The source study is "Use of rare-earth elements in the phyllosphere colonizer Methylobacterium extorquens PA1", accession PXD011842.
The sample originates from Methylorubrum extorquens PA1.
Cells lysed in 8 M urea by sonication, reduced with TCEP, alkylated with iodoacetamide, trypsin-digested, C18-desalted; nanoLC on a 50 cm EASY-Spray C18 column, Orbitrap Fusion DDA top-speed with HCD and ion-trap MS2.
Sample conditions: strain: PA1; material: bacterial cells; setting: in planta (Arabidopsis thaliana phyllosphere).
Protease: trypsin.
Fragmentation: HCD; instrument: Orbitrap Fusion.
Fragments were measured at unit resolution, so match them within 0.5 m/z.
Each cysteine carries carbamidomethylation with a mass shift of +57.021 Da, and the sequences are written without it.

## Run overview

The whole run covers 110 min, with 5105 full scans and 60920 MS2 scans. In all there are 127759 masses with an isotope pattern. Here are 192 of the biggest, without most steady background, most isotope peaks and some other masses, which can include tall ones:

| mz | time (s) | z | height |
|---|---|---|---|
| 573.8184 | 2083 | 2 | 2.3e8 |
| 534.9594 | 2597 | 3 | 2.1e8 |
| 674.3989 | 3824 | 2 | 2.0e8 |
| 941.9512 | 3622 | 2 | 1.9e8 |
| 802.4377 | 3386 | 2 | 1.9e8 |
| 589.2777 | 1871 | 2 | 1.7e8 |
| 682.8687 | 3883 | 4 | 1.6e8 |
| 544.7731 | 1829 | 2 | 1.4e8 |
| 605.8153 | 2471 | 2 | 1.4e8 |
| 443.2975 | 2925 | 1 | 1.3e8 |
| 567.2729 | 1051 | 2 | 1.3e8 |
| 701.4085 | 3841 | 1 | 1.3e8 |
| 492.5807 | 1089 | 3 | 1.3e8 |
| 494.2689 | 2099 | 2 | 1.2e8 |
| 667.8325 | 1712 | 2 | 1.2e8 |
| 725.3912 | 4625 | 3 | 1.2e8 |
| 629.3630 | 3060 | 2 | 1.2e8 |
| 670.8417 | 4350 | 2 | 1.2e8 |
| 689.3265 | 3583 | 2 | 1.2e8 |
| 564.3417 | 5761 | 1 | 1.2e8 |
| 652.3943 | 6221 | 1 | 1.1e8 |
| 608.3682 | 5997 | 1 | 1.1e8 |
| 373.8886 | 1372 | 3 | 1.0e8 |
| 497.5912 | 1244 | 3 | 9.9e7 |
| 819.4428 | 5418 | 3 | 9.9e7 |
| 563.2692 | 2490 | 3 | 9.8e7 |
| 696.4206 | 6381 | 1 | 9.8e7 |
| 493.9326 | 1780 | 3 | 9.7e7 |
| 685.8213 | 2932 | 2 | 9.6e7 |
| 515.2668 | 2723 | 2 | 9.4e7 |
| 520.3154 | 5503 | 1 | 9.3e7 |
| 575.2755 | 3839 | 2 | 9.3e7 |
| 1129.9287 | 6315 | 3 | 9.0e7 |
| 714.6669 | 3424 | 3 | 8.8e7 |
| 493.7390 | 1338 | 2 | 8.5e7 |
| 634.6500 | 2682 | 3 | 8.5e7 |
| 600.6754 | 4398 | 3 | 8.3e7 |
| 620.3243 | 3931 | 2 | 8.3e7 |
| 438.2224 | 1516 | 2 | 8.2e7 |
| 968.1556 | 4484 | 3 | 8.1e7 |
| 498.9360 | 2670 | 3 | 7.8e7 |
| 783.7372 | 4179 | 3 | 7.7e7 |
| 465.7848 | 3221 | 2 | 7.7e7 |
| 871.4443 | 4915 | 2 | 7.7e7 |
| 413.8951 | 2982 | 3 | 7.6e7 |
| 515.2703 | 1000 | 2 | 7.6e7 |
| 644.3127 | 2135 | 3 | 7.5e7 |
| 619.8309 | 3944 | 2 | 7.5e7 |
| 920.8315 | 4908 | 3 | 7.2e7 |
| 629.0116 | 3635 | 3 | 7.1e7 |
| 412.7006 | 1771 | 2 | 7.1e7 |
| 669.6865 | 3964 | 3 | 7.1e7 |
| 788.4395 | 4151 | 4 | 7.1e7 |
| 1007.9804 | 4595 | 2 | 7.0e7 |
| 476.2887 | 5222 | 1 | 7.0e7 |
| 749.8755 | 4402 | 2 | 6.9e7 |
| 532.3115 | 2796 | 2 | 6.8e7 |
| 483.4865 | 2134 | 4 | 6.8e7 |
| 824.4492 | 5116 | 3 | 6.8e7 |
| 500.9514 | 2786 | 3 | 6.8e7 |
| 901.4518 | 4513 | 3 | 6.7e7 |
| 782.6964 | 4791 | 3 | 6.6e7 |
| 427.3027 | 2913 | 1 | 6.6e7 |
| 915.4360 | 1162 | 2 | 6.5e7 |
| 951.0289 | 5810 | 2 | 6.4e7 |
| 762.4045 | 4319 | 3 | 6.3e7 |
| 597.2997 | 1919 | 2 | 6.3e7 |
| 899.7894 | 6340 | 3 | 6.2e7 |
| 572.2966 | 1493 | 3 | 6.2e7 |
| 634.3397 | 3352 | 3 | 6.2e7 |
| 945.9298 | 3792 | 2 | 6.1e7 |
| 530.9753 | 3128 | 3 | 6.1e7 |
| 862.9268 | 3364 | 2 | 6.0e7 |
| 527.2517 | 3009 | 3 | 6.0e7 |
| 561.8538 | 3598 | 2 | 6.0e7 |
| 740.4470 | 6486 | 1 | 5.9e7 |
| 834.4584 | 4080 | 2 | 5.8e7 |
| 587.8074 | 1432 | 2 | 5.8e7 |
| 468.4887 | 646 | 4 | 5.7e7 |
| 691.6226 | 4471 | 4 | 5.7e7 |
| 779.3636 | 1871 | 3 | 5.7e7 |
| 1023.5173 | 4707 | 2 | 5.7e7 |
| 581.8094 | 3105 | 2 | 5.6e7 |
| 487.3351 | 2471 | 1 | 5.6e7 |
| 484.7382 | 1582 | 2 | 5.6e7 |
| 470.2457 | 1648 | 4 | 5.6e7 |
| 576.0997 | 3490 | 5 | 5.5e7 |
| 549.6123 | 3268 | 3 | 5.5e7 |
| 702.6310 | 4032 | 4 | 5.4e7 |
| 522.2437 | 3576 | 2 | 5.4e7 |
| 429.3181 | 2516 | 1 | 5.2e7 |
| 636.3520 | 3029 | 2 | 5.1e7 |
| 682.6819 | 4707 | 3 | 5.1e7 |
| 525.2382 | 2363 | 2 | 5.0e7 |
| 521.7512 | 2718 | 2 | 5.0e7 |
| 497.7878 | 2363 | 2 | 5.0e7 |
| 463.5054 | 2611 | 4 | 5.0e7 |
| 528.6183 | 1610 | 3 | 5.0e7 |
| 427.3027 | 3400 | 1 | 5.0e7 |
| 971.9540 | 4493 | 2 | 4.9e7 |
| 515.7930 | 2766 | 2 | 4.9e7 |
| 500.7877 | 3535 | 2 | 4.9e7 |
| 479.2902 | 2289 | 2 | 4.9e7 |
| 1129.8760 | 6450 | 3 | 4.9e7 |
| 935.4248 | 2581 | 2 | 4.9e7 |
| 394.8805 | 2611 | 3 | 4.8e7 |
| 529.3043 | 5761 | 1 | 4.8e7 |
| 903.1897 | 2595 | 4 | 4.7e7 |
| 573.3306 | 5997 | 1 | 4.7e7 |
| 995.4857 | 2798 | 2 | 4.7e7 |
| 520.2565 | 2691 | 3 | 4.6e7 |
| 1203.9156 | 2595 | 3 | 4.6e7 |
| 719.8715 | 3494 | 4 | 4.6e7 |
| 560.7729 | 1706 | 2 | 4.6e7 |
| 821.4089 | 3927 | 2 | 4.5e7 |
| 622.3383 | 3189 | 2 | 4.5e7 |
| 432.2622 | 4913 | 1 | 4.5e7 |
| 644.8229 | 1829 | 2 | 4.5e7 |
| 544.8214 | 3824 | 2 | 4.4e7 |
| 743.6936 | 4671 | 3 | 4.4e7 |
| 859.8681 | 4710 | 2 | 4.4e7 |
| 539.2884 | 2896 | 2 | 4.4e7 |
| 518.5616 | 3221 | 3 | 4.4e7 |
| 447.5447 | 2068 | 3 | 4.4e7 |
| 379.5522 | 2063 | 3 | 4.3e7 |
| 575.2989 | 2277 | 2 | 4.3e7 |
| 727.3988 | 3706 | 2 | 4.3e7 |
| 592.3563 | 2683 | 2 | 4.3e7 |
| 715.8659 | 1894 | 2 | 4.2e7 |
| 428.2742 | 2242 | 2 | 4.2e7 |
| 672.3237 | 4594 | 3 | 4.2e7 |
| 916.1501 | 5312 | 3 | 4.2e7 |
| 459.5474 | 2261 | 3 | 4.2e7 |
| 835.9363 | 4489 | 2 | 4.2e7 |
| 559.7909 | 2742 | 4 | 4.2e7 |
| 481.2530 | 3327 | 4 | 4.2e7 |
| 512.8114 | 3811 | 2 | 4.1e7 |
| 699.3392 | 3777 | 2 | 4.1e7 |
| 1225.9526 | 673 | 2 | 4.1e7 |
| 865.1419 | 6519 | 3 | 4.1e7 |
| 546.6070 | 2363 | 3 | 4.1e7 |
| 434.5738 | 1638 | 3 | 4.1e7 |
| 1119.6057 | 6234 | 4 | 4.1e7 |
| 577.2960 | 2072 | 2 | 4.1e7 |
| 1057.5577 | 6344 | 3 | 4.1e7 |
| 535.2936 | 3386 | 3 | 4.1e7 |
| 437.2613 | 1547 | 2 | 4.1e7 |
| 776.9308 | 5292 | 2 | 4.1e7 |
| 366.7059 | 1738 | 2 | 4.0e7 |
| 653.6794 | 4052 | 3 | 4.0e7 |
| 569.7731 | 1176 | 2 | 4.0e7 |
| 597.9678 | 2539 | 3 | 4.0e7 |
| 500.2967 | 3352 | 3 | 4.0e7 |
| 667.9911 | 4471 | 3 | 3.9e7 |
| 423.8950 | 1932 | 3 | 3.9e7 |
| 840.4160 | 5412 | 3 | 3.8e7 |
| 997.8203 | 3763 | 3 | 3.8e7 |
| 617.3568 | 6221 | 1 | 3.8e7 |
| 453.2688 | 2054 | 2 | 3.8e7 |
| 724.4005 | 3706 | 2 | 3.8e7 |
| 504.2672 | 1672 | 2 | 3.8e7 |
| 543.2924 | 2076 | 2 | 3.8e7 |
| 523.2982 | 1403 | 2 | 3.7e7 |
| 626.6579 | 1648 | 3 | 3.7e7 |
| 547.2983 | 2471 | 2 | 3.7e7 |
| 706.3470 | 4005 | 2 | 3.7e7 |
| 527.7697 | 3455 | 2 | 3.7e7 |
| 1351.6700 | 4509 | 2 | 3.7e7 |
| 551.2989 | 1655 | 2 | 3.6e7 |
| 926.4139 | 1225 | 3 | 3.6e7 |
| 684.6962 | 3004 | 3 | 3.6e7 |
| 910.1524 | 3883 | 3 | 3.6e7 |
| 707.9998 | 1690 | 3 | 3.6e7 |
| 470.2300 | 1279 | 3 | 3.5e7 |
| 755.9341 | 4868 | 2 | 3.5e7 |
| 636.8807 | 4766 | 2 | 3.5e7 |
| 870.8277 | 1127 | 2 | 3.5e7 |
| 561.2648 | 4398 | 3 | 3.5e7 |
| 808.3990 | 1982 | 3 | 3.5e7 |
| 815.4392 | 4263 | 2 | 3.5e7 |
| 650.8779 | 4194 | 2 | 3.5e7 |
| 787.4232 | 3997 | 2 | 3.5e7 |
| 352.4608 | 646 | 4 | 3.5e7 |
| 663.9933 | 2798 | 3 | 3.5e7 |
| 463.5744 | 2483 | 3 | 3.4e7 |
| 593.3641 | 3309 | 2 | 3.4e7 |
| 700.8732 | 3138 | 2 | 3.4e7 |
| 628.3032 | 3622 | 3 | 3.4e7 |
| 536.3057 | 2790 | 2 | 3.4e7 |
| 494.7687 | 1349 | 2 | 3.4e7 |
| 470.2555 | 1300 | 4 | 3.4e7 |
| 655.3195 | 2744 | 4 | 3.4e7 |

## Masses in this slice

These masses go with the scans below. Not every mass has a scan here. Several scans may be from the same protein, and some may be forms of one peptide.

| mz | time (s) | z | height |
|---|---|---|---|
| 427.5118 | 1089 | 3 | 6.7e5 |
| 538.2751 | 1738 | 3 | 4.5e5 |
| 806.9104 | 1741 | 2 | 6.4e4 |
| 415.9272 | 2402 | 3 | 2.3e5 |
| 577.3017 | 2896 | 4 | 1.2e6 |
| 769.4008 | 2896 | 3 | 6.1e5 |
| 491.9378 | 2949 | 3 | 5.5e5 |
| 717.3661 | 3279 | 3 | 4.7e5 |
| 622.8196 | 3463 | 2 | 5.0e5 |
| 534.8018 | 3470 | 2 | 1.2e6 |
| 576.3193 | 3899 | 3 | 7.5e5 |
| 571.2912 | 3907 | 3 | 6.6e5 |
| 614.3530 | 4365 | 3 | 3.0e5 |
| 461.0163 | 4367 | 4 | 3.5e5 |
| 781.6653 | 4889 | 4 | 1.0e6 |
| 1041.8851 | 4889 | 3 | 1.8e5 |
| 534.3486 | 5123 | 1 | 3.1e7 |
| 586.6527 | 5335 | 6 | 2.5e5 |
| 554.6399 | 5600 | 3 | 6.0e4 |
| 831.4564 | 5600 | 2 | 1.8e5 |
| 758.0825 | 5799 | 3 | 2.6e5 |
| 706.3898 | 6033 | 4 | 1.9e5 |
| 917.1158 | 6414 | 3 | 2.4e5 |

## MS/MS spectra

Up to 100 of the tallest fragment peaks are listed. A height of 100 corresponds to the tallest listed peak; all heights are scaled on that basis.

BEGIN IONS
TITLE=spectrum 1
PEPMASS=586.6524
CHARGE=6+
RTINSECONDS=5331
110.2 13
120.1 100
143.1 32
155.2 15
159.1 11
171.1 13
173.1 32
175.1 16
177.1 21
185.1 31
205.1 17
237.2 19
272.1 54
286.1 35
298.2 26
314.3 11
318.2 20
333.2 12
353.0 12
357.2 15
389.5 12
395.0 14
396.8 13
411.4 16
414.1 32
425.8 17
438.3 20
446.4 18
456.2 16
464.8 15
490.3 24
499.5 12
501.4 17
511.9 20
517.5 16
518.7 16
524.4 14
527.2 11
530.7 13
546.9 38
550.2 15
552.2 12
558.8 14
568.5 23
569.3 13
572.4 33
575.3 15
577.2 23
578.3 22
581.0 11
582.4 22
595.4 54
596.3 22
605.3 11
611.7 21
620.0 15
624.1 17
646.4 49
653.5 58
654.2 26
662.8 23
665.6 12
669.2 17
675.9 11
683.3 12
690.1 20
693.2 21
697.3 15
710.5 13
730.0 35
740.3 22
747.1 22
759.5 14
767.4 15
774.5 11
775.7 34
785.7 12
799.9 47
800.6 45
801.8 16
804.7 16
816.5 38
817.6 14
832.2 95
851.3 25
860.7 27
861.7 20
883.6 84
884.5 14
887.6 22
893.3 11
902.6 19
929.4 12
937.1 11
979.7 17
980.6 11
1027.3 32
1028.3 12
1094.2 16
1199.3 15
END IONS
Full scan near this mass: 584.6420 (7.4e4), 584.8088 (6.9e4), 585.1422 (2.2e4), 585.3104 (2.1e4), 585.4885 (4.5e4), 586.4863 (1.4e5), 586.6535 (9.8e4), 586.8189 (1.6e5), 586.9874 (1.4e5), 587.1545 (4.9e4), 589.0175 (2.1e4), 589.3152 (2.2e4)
Peak assignments: immonium H = 110.2, immonium F = 120.1, immonium W = 159.1, y1 = 175.1, a2 = 177.1, b2 = 205.1, b3 = 318.2, y3 = 411.4, y9++ = 546.9, y5 = 595.4, y5 13C = 596.3, y16+++ = 653.5, y6 = 710.5, y21+++ = 832.2, b24+++ or y23+++ = 883.6, y16++ or y8 = 979.7
Best candidate: FGLVDVVHPGPPLLDTHLQAWELLRDPSHVR with an M+1 precursor 75%; alternatively FGLVDVVHPGPPLLDTHLQ(deam)AWELLRDPSHVR 10%
From: Methyltransferase type 11 (Mchl_5219, B7KVP6, Methylorubrum extorquens)

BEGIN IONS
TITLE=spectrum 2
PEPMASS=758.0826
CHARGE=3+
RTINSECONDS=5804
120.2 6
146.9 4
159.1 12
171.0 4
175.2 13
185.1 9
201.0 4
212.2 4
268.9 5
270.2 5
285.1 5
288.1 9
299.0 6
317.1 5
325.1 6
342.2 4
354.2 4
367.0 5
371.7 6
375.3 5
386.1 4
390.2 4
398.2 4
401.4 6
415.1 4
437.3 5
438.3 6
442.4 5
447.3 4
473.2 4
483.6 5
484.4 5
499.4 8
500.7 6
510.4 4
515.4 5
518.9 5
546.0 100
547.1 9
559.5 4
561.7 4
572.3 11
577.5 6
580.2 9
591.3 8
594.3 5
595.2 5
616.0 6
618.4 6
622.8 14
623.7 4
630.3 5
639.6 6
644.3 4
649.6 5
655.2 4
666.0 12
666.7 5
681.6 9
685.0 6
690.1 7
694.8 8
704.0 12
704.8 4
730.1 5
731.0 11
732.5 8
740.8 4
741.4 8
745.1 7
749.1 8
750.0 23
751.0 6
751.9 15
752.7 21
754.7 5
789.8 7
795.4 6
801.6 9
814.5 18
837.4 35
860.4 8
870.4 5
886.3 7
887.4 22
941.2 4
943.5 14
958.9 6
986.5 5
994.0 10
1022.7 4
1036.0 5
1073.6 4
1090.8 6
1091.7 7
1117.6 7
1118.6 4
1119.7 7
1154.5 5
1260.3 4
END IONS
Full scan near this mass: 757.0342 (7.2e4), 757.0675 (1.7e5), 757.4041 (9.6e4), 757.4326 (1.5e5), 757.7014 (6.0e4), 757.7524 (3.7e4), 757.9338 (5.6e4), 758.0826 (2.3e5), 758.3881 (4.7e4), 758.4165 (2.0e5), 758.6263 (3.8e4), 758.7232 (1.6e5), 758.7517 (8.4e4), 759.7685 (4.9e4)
Peak assignments: immonium F = 120.2, b2 = 159.1, y1 = 175.2, b3-H2O = 212.2, b4 = 317.1, y9++ = 546.0, a7 = 572.3, y13++ = 751.9, y14++ = 801.6, y15++ = 837.4, y17++ = 943.5, y9 = 1090.8
Best candidate: TGASALVAVLLADPGFRTDLER 99%
From: Acid phosphatase (Mchl_1849, B7KV41, Methylorubrum extorquens)

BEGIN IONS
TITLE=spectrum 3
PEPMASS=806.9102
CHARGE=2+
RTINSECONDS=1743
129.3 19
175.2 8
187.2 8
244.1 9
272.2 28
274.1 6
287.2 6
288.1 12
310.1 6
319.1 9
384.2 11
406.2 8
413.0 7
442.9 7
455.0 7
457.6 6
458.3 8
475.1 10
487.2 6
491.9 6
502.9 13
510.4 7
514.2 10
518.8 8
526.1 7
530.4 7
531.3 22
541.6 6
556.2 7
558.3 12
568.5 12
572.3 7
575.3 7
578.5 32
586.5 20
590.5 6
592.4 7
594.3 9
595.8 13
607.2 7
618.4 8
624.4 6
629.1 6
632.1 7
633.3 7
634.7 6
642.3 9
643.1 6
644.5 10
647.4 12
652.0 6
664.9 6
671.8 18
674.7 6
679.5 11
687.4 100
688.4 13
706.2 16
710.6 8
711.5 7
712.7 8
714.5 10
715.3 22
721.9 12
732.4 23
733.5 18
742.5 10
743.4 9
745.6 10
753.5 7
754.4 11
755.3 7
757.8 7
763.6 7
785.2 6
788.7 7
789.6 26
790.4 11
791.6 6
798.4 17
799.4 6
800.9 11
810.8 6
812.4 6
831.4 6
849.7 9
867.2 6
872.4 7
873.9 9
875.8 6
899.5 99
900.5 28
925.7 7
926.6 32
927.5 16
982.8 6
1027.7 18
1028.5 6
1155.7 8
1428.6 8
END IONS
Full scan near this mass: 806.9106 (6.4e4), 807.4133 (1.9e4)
Peak assignments: y1 = 175.2, a3 = 244.1, b3 = 272.2, y3 = 406.2, b5 = 458.3, a6 = 487.2, a7 = 558.3, b7-H2O = 568.5, y5-H2O = 572.3, y11++ = 578.5, b7 = 586.5, y5 = 590.5, y12++ = 643.1, y6 = 687.4, y6 13C = 688.4, b8 = 714.5, y8 = 899.5, y8 13C = 900.5, b10 = 926.6, b10 13C = 927.5, y9 = 1027.7, y9 13C = 1028.5, y11 = 1155.7, y14 = 1428.6
Best candidate: ALSGEGAKPDPALCAR 99%
From: Acid phosphatase (Mchl_1849, B7KV41, Methylorubrum extorquens)

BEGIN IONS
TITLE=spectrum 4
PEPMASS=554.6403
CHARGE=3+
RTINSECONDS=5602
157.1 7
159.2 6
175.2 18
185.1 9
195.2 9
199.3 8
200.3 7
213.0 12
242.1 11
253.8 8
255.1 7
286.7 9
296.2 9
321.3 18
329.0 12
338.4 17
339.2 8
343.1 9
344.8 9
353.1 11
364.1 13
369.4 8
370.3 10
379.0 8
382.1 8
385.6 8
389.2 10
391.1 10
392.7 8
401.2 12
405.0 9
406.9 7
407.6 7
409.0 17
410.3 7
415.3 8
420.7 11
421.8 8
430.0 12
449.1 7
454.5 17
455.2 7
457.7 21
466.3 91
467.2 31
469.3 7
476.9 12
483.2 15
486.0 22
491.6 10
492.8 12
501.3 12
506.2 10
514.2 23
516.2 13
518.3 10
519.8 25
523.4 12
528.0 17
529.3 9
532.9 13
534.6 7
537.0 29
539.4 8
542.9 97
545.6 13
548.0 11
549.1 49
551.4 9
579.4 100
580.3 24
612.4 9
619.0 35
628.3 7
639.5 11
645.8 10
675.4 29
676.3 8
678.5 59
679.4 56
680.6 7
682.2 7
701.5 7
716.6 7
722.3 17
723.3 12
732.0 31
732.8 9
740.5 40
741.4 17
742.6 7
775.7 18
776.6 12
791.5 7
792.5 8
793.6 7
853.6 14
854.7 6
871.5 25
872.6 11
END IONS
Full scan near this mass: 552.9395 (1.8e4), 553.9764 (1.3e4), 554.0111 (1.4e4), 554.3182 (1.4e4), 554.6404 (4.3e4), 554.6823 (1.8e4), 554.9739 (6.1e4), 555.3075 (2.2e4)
Peak assignments: y1-H2O = 157.1, y1 = 175.2, y2 = 338.4, b4 = 370.3, y4 = 466.3, y4 13C = 467.2, b10++ = 492.8, y5 = 579.4, y5 13C = 580.3, y6 = 678.5, y14++ = 732.0, b8 = 740.5, b8 13C = 741.4, y7 = 791.5, b9 = 871.5, b9 13C = 872.6
Best candidate: QAGLLGAEMLVIGAYR 99%
From: Universal stress protein (KEC54_19260, A0AAX3WDP9, Methylorubrum extorquens)

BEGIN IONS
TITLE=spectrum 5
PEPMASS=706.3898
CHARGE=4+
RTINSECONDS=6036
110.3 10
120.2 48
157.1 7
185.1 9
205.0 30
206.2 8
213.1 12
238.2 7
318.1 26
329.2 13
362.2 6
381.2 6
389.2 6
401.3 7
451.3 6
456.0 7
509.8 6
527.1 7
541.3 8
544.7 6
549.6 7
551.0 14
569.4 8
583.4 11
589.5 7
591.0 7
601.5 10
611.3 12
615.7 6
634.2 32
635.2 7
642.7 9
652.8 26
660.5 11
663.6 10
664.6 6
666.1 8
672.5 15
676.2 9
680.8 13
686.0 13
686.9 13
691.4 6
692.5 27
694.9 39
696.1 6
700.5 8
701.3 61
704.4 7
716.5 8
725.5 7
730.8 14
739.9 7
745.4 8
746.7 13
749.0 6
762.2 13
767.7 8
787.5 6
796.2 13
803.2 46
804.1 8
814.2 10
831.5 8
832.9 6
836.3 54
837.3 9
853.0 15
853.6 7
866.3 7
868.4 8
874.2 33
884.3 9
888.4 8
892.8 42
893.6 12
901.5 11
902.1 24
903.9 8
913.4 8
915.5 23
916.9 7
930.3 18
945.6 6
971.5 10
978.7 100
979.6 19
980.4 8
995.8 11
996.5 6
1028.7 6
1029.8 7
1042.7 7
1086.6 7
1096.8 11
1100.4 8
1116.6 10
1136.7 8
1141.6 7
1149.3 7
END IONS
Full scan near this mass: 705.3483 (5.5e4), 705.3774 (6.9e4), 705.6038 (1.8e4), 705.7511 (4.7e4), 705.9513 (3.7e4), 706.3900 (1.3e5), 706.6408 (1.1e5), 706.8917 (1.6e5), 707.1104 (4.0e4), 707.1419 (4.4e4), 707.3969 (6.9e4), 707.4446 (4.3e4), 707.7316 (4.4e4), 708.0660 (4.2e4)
Peak assignments: immonium H = 110.3, immonium F = 120.2, y1-H2O = 157.1, b2 = 205.0, b3 = 318.1, y3 = 401.3, y9++ = 583.4, y15+++ = 601.5, y10++ = 634.2, y11++ = 691.4, y5 = 716.5, y6 = 787.5, y21+++ = 803.2, y22+++ = 836.3, y14++ = 853.0, y24+++ = 892.8, y15++ = 901.5, y7 = 915.5, y16++ = 930.3, y17++ = 978.7, y8 = 1028.7, y19++ = 1096.8
Best candidate: FGLVDVVHPGPPLLDTHLQAWELLR 99%
From: Methyltransferase type 11 (Mchl_5219, B7KVP6, Methylorubrum extorquens)

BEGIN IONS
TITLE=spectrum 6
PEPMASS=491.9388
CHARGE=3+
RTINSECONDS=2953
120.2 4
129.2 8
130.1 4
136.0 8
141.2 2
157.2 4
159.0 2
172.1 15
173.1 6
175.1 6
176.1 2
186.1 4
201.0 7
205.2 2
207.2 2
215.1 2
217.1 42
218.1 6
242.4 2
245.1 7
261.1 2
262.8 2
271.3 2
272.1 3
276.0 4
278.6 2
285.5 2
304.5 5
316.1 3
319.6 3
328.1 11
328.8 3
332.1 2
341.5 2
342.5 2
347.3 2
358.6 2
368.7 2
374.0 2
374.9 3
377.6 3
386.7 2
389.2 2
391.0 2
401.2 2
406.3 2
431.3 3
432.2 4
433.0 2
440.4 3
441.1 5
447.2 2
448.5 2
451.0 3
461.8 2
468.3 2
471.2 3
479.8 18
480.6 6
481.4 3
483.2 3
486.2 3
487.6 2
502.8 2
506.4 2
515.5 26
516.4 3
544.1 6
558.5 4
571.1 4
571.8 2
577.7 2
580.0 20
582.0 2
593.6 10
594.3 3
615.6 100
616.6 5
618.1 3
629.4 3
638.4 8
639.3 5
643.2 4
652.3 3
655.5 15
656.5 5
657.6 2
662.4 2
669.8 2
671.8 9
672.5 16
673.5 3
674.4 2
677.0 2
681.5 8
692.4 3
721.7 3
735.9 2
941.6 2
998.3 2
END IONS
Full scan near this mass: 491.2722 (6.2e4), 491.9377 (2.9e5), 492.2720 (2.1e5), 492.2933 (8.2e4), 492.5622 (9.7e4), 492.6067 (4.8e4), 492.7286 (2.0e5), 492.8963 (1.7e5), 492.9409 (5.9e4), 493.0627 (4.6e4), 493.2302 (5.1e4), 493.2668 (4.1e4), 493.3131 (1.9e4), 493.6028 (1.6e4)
Peak assignments: immonium F = 120.2, y1 = 175.1, a2 = 217.1, b2 = 245.1, b3 = 316.1, y6++ = 328.1, y9++ = 479.8, y10++ = 515.5, y5 = 558.5, y11++ = 580.0, y12++ = 615.6, y6-NH3 = 638.4, y6 = 655.5, y6 13C = 656.5, y13++ = 671.8
Best candidate: MLAEAGFVPGAVRR 99%
From: Methyltransferase type 11 (Mchl_5219, B7KVP6, Methylorubrum extorquens)

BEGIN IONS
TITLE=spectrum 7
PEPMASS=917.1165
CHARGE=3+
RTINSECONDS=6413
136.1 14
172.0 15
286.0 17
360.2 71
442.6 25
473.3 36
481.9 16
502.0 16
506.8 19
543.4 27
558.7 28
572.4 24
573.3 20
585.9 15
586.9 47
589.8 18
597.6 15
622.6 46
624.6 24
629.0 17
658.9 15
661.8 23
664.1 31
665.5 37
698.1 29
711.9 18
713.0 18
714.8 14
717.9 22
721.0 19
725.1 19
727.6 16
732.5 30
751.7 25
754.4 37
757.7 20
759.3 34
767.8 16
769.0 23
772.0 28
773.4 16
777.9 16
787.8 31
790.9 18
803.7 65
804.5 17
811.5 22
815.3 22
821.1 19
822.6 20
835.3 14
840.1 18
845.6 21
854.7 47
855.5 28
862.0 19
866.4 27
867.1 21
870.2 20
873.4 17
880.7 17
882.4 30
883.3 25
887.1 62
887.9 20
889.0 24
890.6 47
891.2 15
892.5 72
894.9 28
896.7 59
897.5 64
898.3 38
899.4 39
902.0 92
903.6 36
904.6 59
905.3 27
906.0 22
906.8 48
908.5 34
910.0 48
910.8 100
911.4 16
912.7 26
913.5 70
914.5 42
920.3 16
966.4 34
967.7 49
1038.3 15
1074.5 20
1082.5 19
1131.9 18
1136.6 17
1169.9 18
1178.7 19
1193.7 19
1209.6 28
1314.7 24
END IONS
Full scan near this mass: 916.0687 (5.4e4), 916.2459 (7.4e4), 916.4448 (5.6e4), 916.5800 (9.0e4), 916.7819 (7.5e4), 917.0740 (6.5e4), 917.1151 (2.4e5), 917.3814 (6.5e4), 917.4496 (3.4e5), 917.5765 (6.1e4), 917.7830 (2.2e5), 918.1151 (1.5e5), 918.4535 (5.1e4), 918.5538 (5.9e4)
Peak assignments: immonium Y = 136.1, y3 = 360.2, y4 = 473.3, b5 = 543.4, y5 = 572.4, b13++ = 622.6, y6 = 732.5, b7 = 773.4, y7 = 803.7, y7 13C = 804.5, b17++ = 835.3, b18++ = 892.5, precursor-H2O+++ = 911.4, y8 = 966.4, y10 = 1209.6, b14 = 1314.7
Best candidate: WALATDDVADGGAALLQDYACVLGQR 99%
From: Acid phosphatase (Mchl_1849, B7KV41, Methylorubrum extorquens)

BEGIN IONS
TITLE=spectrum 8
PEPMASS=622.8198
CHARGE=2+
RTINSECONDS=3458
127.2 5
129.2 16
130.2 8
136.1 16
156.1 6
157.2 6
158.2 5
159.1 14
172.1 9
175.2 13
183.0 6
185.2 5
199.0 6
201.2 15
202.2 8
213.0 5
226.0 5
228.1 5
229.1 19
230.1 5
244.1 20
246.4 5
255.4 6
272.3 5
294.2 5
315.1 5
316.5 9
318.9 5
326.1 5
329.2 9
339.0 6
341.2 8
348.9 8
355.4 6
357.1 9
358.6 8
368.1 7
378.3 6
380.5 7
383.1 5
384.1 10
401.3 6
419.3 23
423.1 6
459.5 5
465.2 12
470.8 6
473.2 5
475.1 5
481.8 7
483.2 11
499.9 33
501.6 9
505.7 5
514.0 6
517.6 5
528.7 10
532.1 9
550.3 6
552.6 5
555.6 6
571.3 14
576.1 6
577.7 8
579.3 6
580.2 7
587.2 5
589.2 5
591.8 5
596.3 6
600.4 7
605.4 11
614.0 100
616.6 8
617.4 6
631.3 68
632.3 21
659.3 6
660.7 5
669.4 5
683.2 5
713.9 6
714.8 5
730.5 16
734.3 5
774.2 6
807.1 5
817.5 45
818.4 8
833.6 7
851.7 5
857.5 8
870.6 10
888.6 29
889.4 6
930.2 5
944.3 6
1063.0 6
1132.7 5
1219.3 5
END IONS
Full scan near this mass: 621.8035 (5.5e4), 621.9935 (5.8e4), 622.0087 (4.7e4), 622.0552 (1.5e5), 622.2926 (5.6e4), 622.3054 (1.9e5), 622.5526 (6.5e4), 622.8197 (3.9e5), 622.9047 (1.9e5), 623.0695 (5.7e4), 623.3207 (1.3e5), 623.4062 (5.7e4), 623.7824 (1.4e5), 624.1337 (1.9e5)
Peak assignments: y1-H2O = 157.2, y1 = 175.2, a2 = 201.2, b2 = 229.1, y5++ = 316.5, a3 = 329.2, b3 = 357.1, y3-H2O = 401.3, y3 = 419.3, y9-H2O++ = 499.9, b6-H2O = 596.3, precursor-H2O++ = 614.0, y5 = 631.3, y5 13C = 632.3, y6 = 730.5, y7 = 817.5, y7 13C = 818.4, y8 = 888.6, y8 13C = 889.4
Best candidate: IDQASVPDLMR 99%
From: Acid phosphatase (Mchl_1849, B7KV41, Methylorubrum extorquens)

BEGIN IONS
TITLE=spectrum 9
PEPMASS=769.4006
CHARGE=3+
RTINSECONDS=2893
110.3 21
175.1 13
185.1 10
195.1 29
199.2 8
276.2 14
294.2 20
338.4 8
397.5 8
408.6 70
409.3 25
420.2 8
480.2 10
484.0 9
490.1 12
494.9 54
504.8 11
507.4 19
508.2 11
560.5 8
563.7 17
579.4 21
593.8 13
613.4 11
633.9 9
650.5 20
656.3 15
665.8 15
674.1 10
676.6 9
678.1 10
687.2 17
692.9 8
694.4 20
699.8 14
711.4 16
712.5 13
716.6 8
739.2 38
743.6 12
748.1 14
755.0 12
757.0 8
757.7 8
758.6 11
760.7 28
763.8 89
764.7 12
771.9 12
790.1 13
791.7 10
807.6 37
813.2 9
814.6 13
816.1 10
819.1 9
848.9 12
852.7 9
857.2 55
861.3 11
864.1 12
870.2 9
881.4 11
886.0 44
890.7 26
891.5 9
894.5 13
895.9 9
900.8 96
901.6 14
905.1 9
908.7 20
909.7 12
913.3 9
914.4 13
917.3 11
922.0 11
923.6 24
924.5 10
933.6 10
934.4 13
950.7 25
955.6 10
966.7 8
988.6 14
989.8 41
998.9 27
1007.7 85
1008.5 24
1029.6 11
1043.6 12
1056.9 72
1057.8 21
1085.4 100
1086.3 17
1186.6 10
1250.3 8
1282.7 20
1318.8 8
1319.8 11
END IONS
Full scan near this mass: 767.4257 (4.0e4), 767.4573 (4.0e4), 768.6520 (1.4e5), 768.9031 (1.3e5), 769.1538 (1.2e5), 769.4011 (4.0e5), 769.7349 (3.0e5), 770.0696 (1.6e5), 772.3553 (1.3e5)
Peak assignments: immonium H = 110.3, y1 = 175.1, b3-H2O = 276.2, b3 = 294.2, b4 = 408.6, y9++ = 494.9, b5 = 507.4, y12++ = 650.5, y14++ = 757.0, precursor-H2O+++ = 763.8, y15++ = 807.6, y16++ = 857.2, y17++ = 900.8, b9 = 908.7, b9 13C = 909.7, y9 or b20++ = 988.6, b10-H2O = 989.8, b10 = 1007.7, y20++ = 1056.9, y21++ = 1085.4, b13 = 1318.8
Best candidate: HGVNVSVTNVPVDGDAAETLRR 99%
From: Universal stress protein (KEC54_19260, A0AAX3WDP9, Methylorubrum extorquens)

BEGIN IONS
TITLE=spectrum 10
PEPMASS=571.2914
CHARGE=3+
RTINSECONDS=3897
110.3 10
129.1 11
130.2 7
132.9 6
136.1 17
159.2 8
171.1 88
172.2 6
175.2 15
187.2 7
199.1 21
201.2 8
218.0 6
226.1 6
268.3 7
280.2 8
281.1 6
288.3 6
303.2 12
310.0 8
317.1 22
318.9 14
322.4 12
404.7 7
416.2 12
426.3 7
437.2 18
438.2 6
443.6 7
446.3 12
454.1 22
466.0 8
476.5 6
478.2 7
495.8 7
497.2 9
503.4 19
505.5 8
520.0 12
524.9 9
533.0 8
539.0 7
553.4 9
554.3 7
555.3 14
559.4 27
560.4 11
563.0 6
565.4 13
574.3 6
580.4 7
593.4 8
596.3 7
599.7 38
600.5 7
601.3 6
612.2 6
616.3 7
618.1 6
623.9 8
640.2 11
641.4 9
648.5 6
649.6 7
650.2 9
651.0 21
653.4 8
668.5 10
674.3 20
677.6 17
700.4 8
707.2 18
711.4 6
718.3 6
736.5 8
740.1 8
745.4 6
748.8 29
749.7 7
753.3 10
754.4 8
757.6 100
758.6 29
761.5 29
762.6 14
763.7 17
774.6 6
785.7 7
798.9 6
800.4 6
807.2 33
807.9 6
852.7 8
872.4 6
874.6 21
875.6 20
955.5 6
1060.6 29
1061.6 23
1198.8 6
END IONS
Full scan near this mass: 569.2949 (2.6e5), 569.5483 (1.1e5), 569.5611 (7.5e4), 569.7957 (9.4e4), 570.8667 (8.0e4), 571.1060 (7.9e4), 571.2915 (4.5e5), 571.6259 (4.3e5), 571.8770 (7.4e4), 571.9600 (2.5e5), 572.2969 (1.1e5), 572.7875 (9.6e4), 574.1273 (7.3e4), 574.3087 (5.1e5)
Peak assignments: immonium H = 110.3, immonium W = 159.2, a2 = 171.1, y1 = 175.2, b2 = 199.1, y3 = 317.1, b4 = 416.2, y4 = 446.3, b8++ = 476.5, y13+++ = 505.5, b9++ = 520.0, y5 = 559.4, y5 13C = 560.4, precursor-H2O+++ = 565.4, y10++ = 599.7, y12-H2O++ = 668.5, y6 = 674.3, y12++ = 677.6, y13++ = 757.6, y7 = 761.5, y7 13C = 762.6, y14++ = 807.2, y8 = 874.6, y9 = 1060.6, y9 13C = 1061.6
Best candidate: VVCGVHWLSDIEAAR 99%
From: a variant or close relative of Acid phosphatase (Mchl_1849, B7KV41, Methylorubrum extorquens)

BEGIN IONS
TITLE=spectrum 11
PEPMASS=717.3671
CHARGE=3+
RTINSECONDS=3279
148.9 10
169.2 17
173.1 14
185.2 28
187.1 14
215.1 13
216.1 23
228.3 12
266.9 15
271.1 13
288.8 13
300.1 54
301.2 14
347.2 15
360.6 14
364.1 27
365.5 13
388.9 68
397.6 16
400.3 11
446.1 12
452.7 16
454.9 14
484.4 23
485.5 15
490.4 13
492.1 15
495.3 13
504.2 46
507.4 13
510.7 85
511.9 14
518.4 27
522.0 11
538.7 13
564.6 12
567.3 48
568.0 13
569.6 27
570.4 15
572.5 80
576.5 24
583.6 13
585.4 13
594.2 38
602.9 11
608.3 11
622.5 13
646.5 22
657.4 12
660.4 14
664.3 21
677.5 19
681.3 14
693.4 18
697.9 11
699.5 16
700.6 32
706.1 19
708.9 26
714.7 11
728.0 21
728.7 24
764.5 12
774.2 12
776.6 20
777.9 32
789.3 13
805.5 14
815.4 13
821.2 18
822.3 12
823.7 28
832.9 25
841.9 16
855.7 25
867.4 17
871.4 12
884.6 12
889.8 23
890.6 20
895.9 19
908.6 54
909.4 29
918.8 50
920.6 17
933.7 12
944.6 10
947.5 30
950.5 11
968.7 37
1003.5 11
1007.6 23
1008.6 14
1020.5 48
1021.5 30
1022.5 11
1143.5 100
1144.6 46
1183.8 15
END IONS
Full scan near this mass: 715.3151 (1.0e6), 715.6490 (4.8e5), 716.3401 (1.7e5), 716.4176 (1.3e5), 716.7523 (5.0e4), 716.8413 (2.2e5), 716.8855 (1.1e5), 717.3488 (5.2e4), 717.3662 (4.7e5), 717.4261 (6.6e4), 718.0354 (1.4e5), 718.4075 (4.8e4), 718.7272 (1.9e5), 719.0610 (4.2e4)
Relative to scan 9, the neutral mass is about 156.10 Da lighter. The peaks in common include that scan's b5, b9 and b10. Shifted by that mass, divided by the ion's charge: scan 9's y12++ to 572.5 (y11++ here).
Peak assignments: b9++ = 454.9, b10++ = 504.2, b5 = 507.4, y4 = 518.4, y11++ = 572.5, b6 = 594.2, y6 = 660.4, b7 = 693.4, b9 = 908.6, b9 13C = 909.4, y9 = 947.5, b10 = 1007.6, b10 13C = 1008.6, y11 = 1143.5, y11 13C = 1144.6
Best candidate: HGVNVSVTNVPVDGDAAETLR 99%
From: Universal stress protein (KEC54_19260, A0AAX3WDP9, Methylorubrum extorquens)

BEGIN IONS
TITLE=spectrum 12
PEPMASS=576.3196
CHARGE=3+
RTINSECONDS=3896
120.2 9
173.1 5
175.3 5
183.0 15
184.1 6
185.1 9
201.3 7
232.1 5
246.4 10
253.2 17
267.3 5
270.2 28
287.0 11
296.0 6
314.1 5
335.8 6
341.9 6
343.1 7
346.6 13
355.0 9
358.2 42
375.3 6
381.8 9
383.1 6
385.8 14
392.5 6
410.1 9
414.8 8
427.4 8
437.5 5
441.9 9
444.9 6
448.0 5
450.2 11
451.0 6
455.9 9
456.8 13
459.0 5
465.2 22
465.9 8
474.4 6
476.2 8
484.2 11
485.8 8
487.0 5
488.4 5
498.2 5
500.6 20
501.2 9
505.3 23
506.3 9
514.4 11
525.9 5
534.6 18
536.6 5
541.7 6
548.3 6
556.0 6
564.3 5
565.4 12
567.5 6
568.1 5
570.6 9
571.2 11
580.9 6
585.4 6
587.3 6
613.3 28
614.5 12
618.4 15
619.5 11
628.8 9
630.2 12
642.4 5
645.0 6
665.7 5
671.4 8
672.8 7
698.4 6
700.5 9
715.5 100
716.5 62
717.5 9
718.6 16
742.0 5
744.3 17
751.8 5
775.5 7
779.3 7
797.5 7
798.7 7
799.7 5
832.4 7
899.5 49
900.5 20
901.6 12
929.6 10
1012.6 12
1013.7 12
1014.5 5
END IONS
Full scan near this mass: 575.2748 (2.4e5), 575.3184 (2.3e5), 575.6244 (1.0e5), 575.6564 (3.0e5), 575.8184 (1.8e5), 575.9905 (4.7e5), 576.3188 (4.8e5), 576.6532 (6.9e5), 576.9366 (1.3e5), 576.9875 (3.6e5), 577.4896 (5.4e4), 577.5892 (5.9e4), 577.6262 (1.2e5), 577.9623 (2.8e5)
Peak assignments: immonium F = 120.2, b2-NH3 or y4++ = 253.2, b2 = 270.2, y6++ = 358.2, y7++ = 414.8, b8++ = 450.2, y4 = 505.3, y4 13C = 506.3, b4 = 514.4, precursor-H2O+++ = 570.6, b5 = 613.3, b5 13C = 614.5, y5 = 618.4, y6-NH3 = 698.4, y6 = 715.5, b8 = 899.5, b8 13C = 900.5, b9 = 1012.6
Best candidate: LRPFVGNDLPICVAR 99%
From: Acid phosphatase (Mchl_1849, B7KV41, Methylorubrum extorquens)

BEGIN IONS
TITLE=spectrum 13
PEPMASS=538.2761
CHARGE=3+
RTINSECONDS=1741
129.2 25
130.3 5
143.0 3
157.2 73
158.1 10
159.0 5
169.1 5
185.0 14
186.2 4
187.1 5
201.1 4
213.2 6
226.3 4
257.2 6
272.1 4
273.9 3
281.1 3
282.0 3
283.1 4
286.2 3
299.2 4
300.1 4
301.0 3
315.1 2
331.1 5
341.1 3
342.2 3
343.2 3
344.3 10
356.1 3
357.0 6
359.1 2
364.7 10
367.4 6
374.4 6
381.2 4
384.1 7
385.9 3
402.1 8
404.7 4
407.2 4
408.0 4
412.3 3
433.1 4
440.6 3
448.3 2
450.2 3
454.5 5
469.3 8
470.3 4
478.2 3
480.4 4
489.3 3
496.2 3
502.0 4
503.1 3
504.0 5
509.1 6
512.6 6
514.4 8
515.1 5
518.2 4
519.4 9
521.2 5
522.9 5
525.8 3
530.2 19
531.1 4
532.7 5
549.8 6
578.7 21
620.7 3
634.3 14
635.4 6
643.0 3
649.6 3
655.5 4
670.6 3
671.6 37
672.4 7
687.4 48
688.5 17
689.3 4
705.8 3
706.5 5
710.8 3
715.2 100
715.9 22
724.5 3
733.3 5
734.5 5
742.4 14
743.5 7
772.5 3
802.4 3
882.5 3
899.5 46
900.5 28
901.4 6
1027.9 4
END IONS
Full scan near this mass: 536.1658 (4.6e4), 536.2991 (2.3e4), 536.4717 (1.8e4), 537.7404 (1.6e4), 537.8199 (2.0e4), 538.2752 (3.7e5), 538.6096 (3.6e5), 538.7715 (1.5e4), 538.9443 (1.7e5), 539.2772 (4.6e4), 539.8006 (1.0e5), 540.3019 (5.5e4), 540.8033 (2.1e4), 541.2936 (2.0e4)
The same neutral mass as scan 3, in a different charge state and at about the same time. Shared peaks include scan 3's b3, y6, y8 and y11++.
Peak assignments: a2 = 157.2, b2 = 185.0, b3 = 272.1, y6++ = 344.3, y4 = 519.4, y11++ = 578.7, y12-H2O++ or y12-NH3++ = 634.3, y13++ = 671.6, y6 = 687.4, y6 13C = 688.5, y14++ = 715.2, y7 = 802.4, y8 = 899.5, y8 13C = 900.5
Best candidate: ALSGEGAKPDPALCAR 98%
From: Acid phosphatase (Mchl_1849, B7KV41, Methylorubrum extorquens)

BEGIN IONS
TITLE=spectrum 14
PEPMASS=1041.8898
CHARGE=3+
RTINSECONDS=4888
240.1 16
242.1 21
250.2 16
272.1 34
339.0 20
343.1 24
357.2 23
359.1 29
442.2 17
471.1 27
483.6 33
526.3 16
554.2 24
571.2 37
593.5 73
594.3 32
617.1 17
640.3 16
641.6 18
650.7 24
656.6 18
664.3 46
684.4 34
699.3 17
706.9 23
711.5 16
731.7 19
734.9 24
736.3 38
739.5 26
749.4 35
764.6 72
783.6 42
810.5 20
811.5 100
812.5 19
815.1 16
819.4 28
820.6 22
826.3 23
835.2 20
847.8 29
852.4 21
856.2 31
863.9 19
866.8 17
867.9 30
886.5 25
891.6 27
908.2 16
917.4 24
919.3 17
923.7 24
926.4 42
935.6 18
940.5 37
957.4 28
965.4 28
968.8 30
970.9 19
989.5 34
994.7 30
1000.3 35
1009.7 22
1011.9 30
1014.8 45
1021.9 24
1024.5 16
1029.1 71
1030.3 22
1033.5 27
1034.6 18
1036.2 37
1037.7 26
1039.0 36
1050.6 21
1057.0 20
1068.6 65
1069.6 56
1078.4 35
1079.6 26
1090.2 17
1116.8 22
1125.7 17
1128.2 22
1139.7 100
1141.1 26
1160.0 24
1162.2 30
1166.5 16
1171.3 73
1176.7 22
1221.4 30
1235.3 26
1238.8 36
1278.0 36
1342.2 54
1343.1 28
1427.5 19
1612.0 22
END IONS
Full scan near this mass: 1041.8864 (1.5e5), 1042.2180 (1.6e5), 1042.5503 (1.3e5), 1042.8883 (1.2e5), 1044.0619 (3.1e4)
Peak assignments: b3 = 272.1, b4 = 343.1, b5 = 442.2, b6 = 571.2, y5 = 593.5, y5 13C = 594.3, y6 = 664.3, b7 = 684.4, b15++ = 749.4, b8 = 783.6, y7 = 811.5, y7 13C = 812.5, y18++ = 935.6, y8 = 940.5, y29+++ = 994.7, y19++ = 1000.3, y9 = 1011.9, precursor-H2O+++ = 1036.2, y10-H2O or b11-H2O = 1050.6, b22++ = 1057.0, y10 or b11 = 1068.6, y21++ = 1078.4, b12 = 1125.7, y11 = 1139.7, y23++ = 1171.3, y12 = 1238.8
Best candidate: AAEAVEIVSVVGEKDLSTSVAGAEFAPHLAR 90%
From: Universal stress protein (KEC54_19260, A0AAX3WDP9, Methylorubrum extorquens)

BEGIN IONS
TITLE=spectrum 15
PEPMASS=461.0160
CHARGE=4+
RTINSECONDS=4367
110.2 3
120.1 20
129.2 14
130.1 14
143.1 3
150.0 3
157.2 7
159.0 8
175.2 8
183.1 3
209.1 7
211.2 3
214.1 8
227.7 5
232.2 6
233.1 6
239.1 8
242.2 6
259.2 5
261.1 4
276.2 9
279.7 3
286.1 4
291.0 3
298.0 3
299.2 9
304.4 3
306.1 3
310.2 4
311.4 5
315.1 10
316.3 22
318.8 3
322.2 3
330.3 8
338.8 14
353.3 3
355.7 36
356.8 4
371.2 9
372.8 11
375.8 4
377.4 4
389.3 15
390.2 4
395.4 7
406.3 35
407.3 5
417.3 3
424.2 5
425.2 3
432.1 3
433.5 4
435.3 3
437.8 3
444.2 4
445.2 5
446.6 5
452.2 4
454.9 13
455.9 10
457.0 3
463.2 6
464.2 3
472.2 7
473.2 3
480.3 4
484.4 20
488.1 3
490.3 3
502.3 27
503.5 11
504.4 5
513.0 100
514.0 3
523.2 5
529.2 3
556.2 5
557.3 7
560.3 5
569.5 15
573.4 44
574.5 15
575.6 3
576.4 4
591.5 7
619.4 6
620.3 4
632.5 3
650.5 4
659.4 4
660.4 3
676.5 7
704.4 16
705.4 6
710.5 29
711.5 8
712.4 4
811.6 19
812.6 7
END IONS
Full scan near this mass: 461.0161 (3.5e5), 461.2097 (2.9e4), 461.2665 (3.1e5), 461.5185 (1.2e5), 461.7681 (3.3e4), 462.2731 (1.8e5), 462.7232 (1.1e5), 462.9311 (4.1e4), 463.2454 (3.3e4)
Peak assignments: immonium F = 120.1, y1 = 175.2, b2 = 242.2, y2 = 276.2, y6++ = 355.7, y3 = 389.3, y3 13C = 390.2, y7++ = 406.3, y9++ = 484.4, y4 = 502.3, y4 13C = 503.5, y10++ = 513.0, b4 = 557.3, y11++ = 569.5, y5 = 573.4, y5 13C = 574.5, b5 = 704.4, b5 13C = 705.4, y6 = 710.5, y6 13C = 711.5, y7 = 811.6, y7 13C = 812.6
Best candidate: LKEWFLGGVTHALLTR 99%
From: Universal stress protein (KEC54_19260, A0AAX3WDP9, Methylorubrum extorquens)

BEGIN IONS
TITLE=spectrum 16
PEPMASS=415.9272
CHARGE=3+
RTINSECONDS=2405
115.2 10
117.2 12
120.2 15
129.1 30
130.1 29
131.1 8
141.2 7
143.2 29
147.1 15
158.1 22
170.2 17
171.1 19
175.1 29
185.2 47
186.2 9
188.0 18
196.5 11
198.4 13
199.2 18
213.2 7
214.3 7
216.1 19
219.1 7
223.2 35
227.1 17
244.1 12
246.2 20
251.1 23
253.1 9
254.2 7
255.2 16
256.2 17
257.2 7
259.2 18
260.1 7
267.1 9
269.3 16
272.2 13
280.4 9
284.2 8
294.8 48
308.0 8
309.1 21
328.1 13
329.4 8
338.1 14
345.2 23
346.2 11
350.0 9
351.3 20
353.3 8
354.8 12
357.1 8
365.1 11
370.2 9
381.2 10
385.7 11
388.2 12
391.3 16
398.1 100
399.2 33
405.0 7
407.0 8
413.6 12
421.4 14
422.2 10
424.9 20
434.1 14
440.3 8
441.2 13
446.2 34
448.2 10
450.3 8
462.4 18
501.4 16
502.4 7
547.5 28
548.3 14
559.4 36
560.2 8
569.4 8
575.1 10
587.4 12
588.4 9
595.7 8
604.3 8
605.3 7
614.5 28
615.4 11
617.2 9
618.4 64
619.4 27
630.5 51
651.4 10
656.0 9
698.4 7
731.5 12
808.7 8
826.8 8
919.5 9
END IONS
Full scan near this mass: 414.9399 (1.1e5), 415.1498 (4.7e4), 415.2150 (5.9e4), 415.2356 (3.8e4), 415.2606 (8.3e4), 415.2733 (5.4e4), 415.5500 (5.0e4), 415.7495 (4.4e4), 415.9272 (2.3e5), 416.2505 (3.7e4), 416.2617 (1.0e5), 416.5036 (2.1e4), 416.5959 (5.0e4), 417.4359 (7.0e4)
Peak assignments: y1 = 175.1, b5++ = 259.2, y3 = 345.2, y4 = 446.2, y9++ = 462.4, y5 = 559.4, y5 13C = 560.2, y11++ = 575.1, y6 = 630.5
Best candidate: PKPPPVALTGIR 99%
From: Universal stress protein (KEC54_19260, A0AAX3WDP9, Methylorubrum extorquens)

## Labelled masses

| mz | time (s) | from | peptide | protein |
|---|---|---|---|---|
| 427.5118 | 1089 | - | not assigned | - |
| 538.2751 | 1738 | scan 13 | ALSGEGAKPDPALCAR | Acid phosphatase (B7KV41) |
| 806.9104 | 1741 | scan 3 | ALSGEGAKPDPALCAR | Acid phosphatase (B7KV41) |
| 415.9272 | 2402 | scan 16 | PKPPPVALTGIR | Universal stress protein (A0AAX3WDP9) |
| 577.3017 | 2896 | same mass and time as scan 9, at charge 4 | HGVNVSVTNVPVDGDAAETLRR | Universal stress protein (A0AAX3WDP9) |
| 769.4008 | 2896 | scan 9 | HGVNVSVTNVPVDGDAAETLRR | Universal stress protein (A0AAX3WDP9) |
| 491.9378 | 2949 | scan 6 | MLAEAGFVPGAVRR | Methyltransferase type 11 (B7KVP6) |
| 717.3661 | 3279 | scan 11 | HGVNVSVTNVPVDGDAAETLR | Universal stress protein (A0AAX3WDP9) |
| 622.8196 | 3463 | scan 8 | IDQASVPDLMR | Acid phosphatase (B7KV41) |
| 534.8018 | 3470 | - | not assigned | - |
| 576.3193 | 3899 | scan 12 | LRPFVGNDLPICVAR | Acid phosphatase (B7KV41) |
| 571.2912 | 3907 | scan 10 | VVCGVHWLSDIEAAR | a variant or close relative of Acid phosphatase (B7KV41) |
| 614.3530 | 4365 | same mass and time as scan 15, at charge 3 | LKEWFLGGVTHALLTR | Universal stress protein (A0AAX3WDP9) |
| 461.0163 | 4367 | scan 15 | LKEWFLGGVTHALLTR | Universal stress protein (A0AAX3WDP9) |
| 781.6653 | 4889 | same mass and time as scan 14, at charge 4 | AAEAVEIVSVVGEKDLSTSVAGAEFAPHLAR | Universal stress protein (A0AAX3WDP9) |
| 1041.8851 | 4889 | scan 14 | AAEAVEIVSVVGEKDLSTSVAGAEFAPHLAR | Universal stress protein (A0AAX3WDP9) |
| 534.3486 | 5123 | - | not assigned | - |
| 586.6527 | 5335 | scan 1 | FGLVDVVHPGPPLLDTHLQAWELLRDPSHVR with an M+1 precursor (uncertain) | Methyltransferase type 11 (B7KVP6) |
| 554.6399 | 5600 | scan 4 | QAGLLGAEMLVIGAYR | Universal stress protein (A0AAX3WDP9) |
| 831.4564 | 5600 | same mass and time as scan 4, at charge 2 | QAGLLGAEMLVIGAYR | Universal stress protein (A0AAX3WDP9) |
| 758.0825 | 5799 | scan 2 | TGASALVAVLLADPGFRTDLER | Acid phosphatase (B7KV41) |
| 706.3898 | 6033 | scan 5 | FGLVDVVHPGPPLLDTHLQAWELLR | Methyltransferase type 11 (B7KVP6) |
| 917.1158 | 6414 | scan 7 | WALATDDVADGGAALLQDYACVLGQR | Acid phosphatase (B7KV41) |

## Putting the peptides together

- Scans 1, 5 and 6: 3 peptides of Methyltransferase type 11 (Mchl_5219, B7KVP6, Methylorubrum extorquens). These scans cover residues 143-173 and 183-196 of its 259 residues.
- Scans 2, 3, 7, 8, 10, 12 and 13: 6 peptides of Acid phosphatase (Mchl_1849, B7KV41, Methylorubrum extorquens) or of its close relatives.
- Scans 4, 9, 11, 14, 15 and 16: 6 peptides of Universal stress protein (KEC54_19260, A0AAX3WDP9, Methylorubrum extorquens). These scans cover residues 2-13, 190-258 and 262-277 of its 286 residues.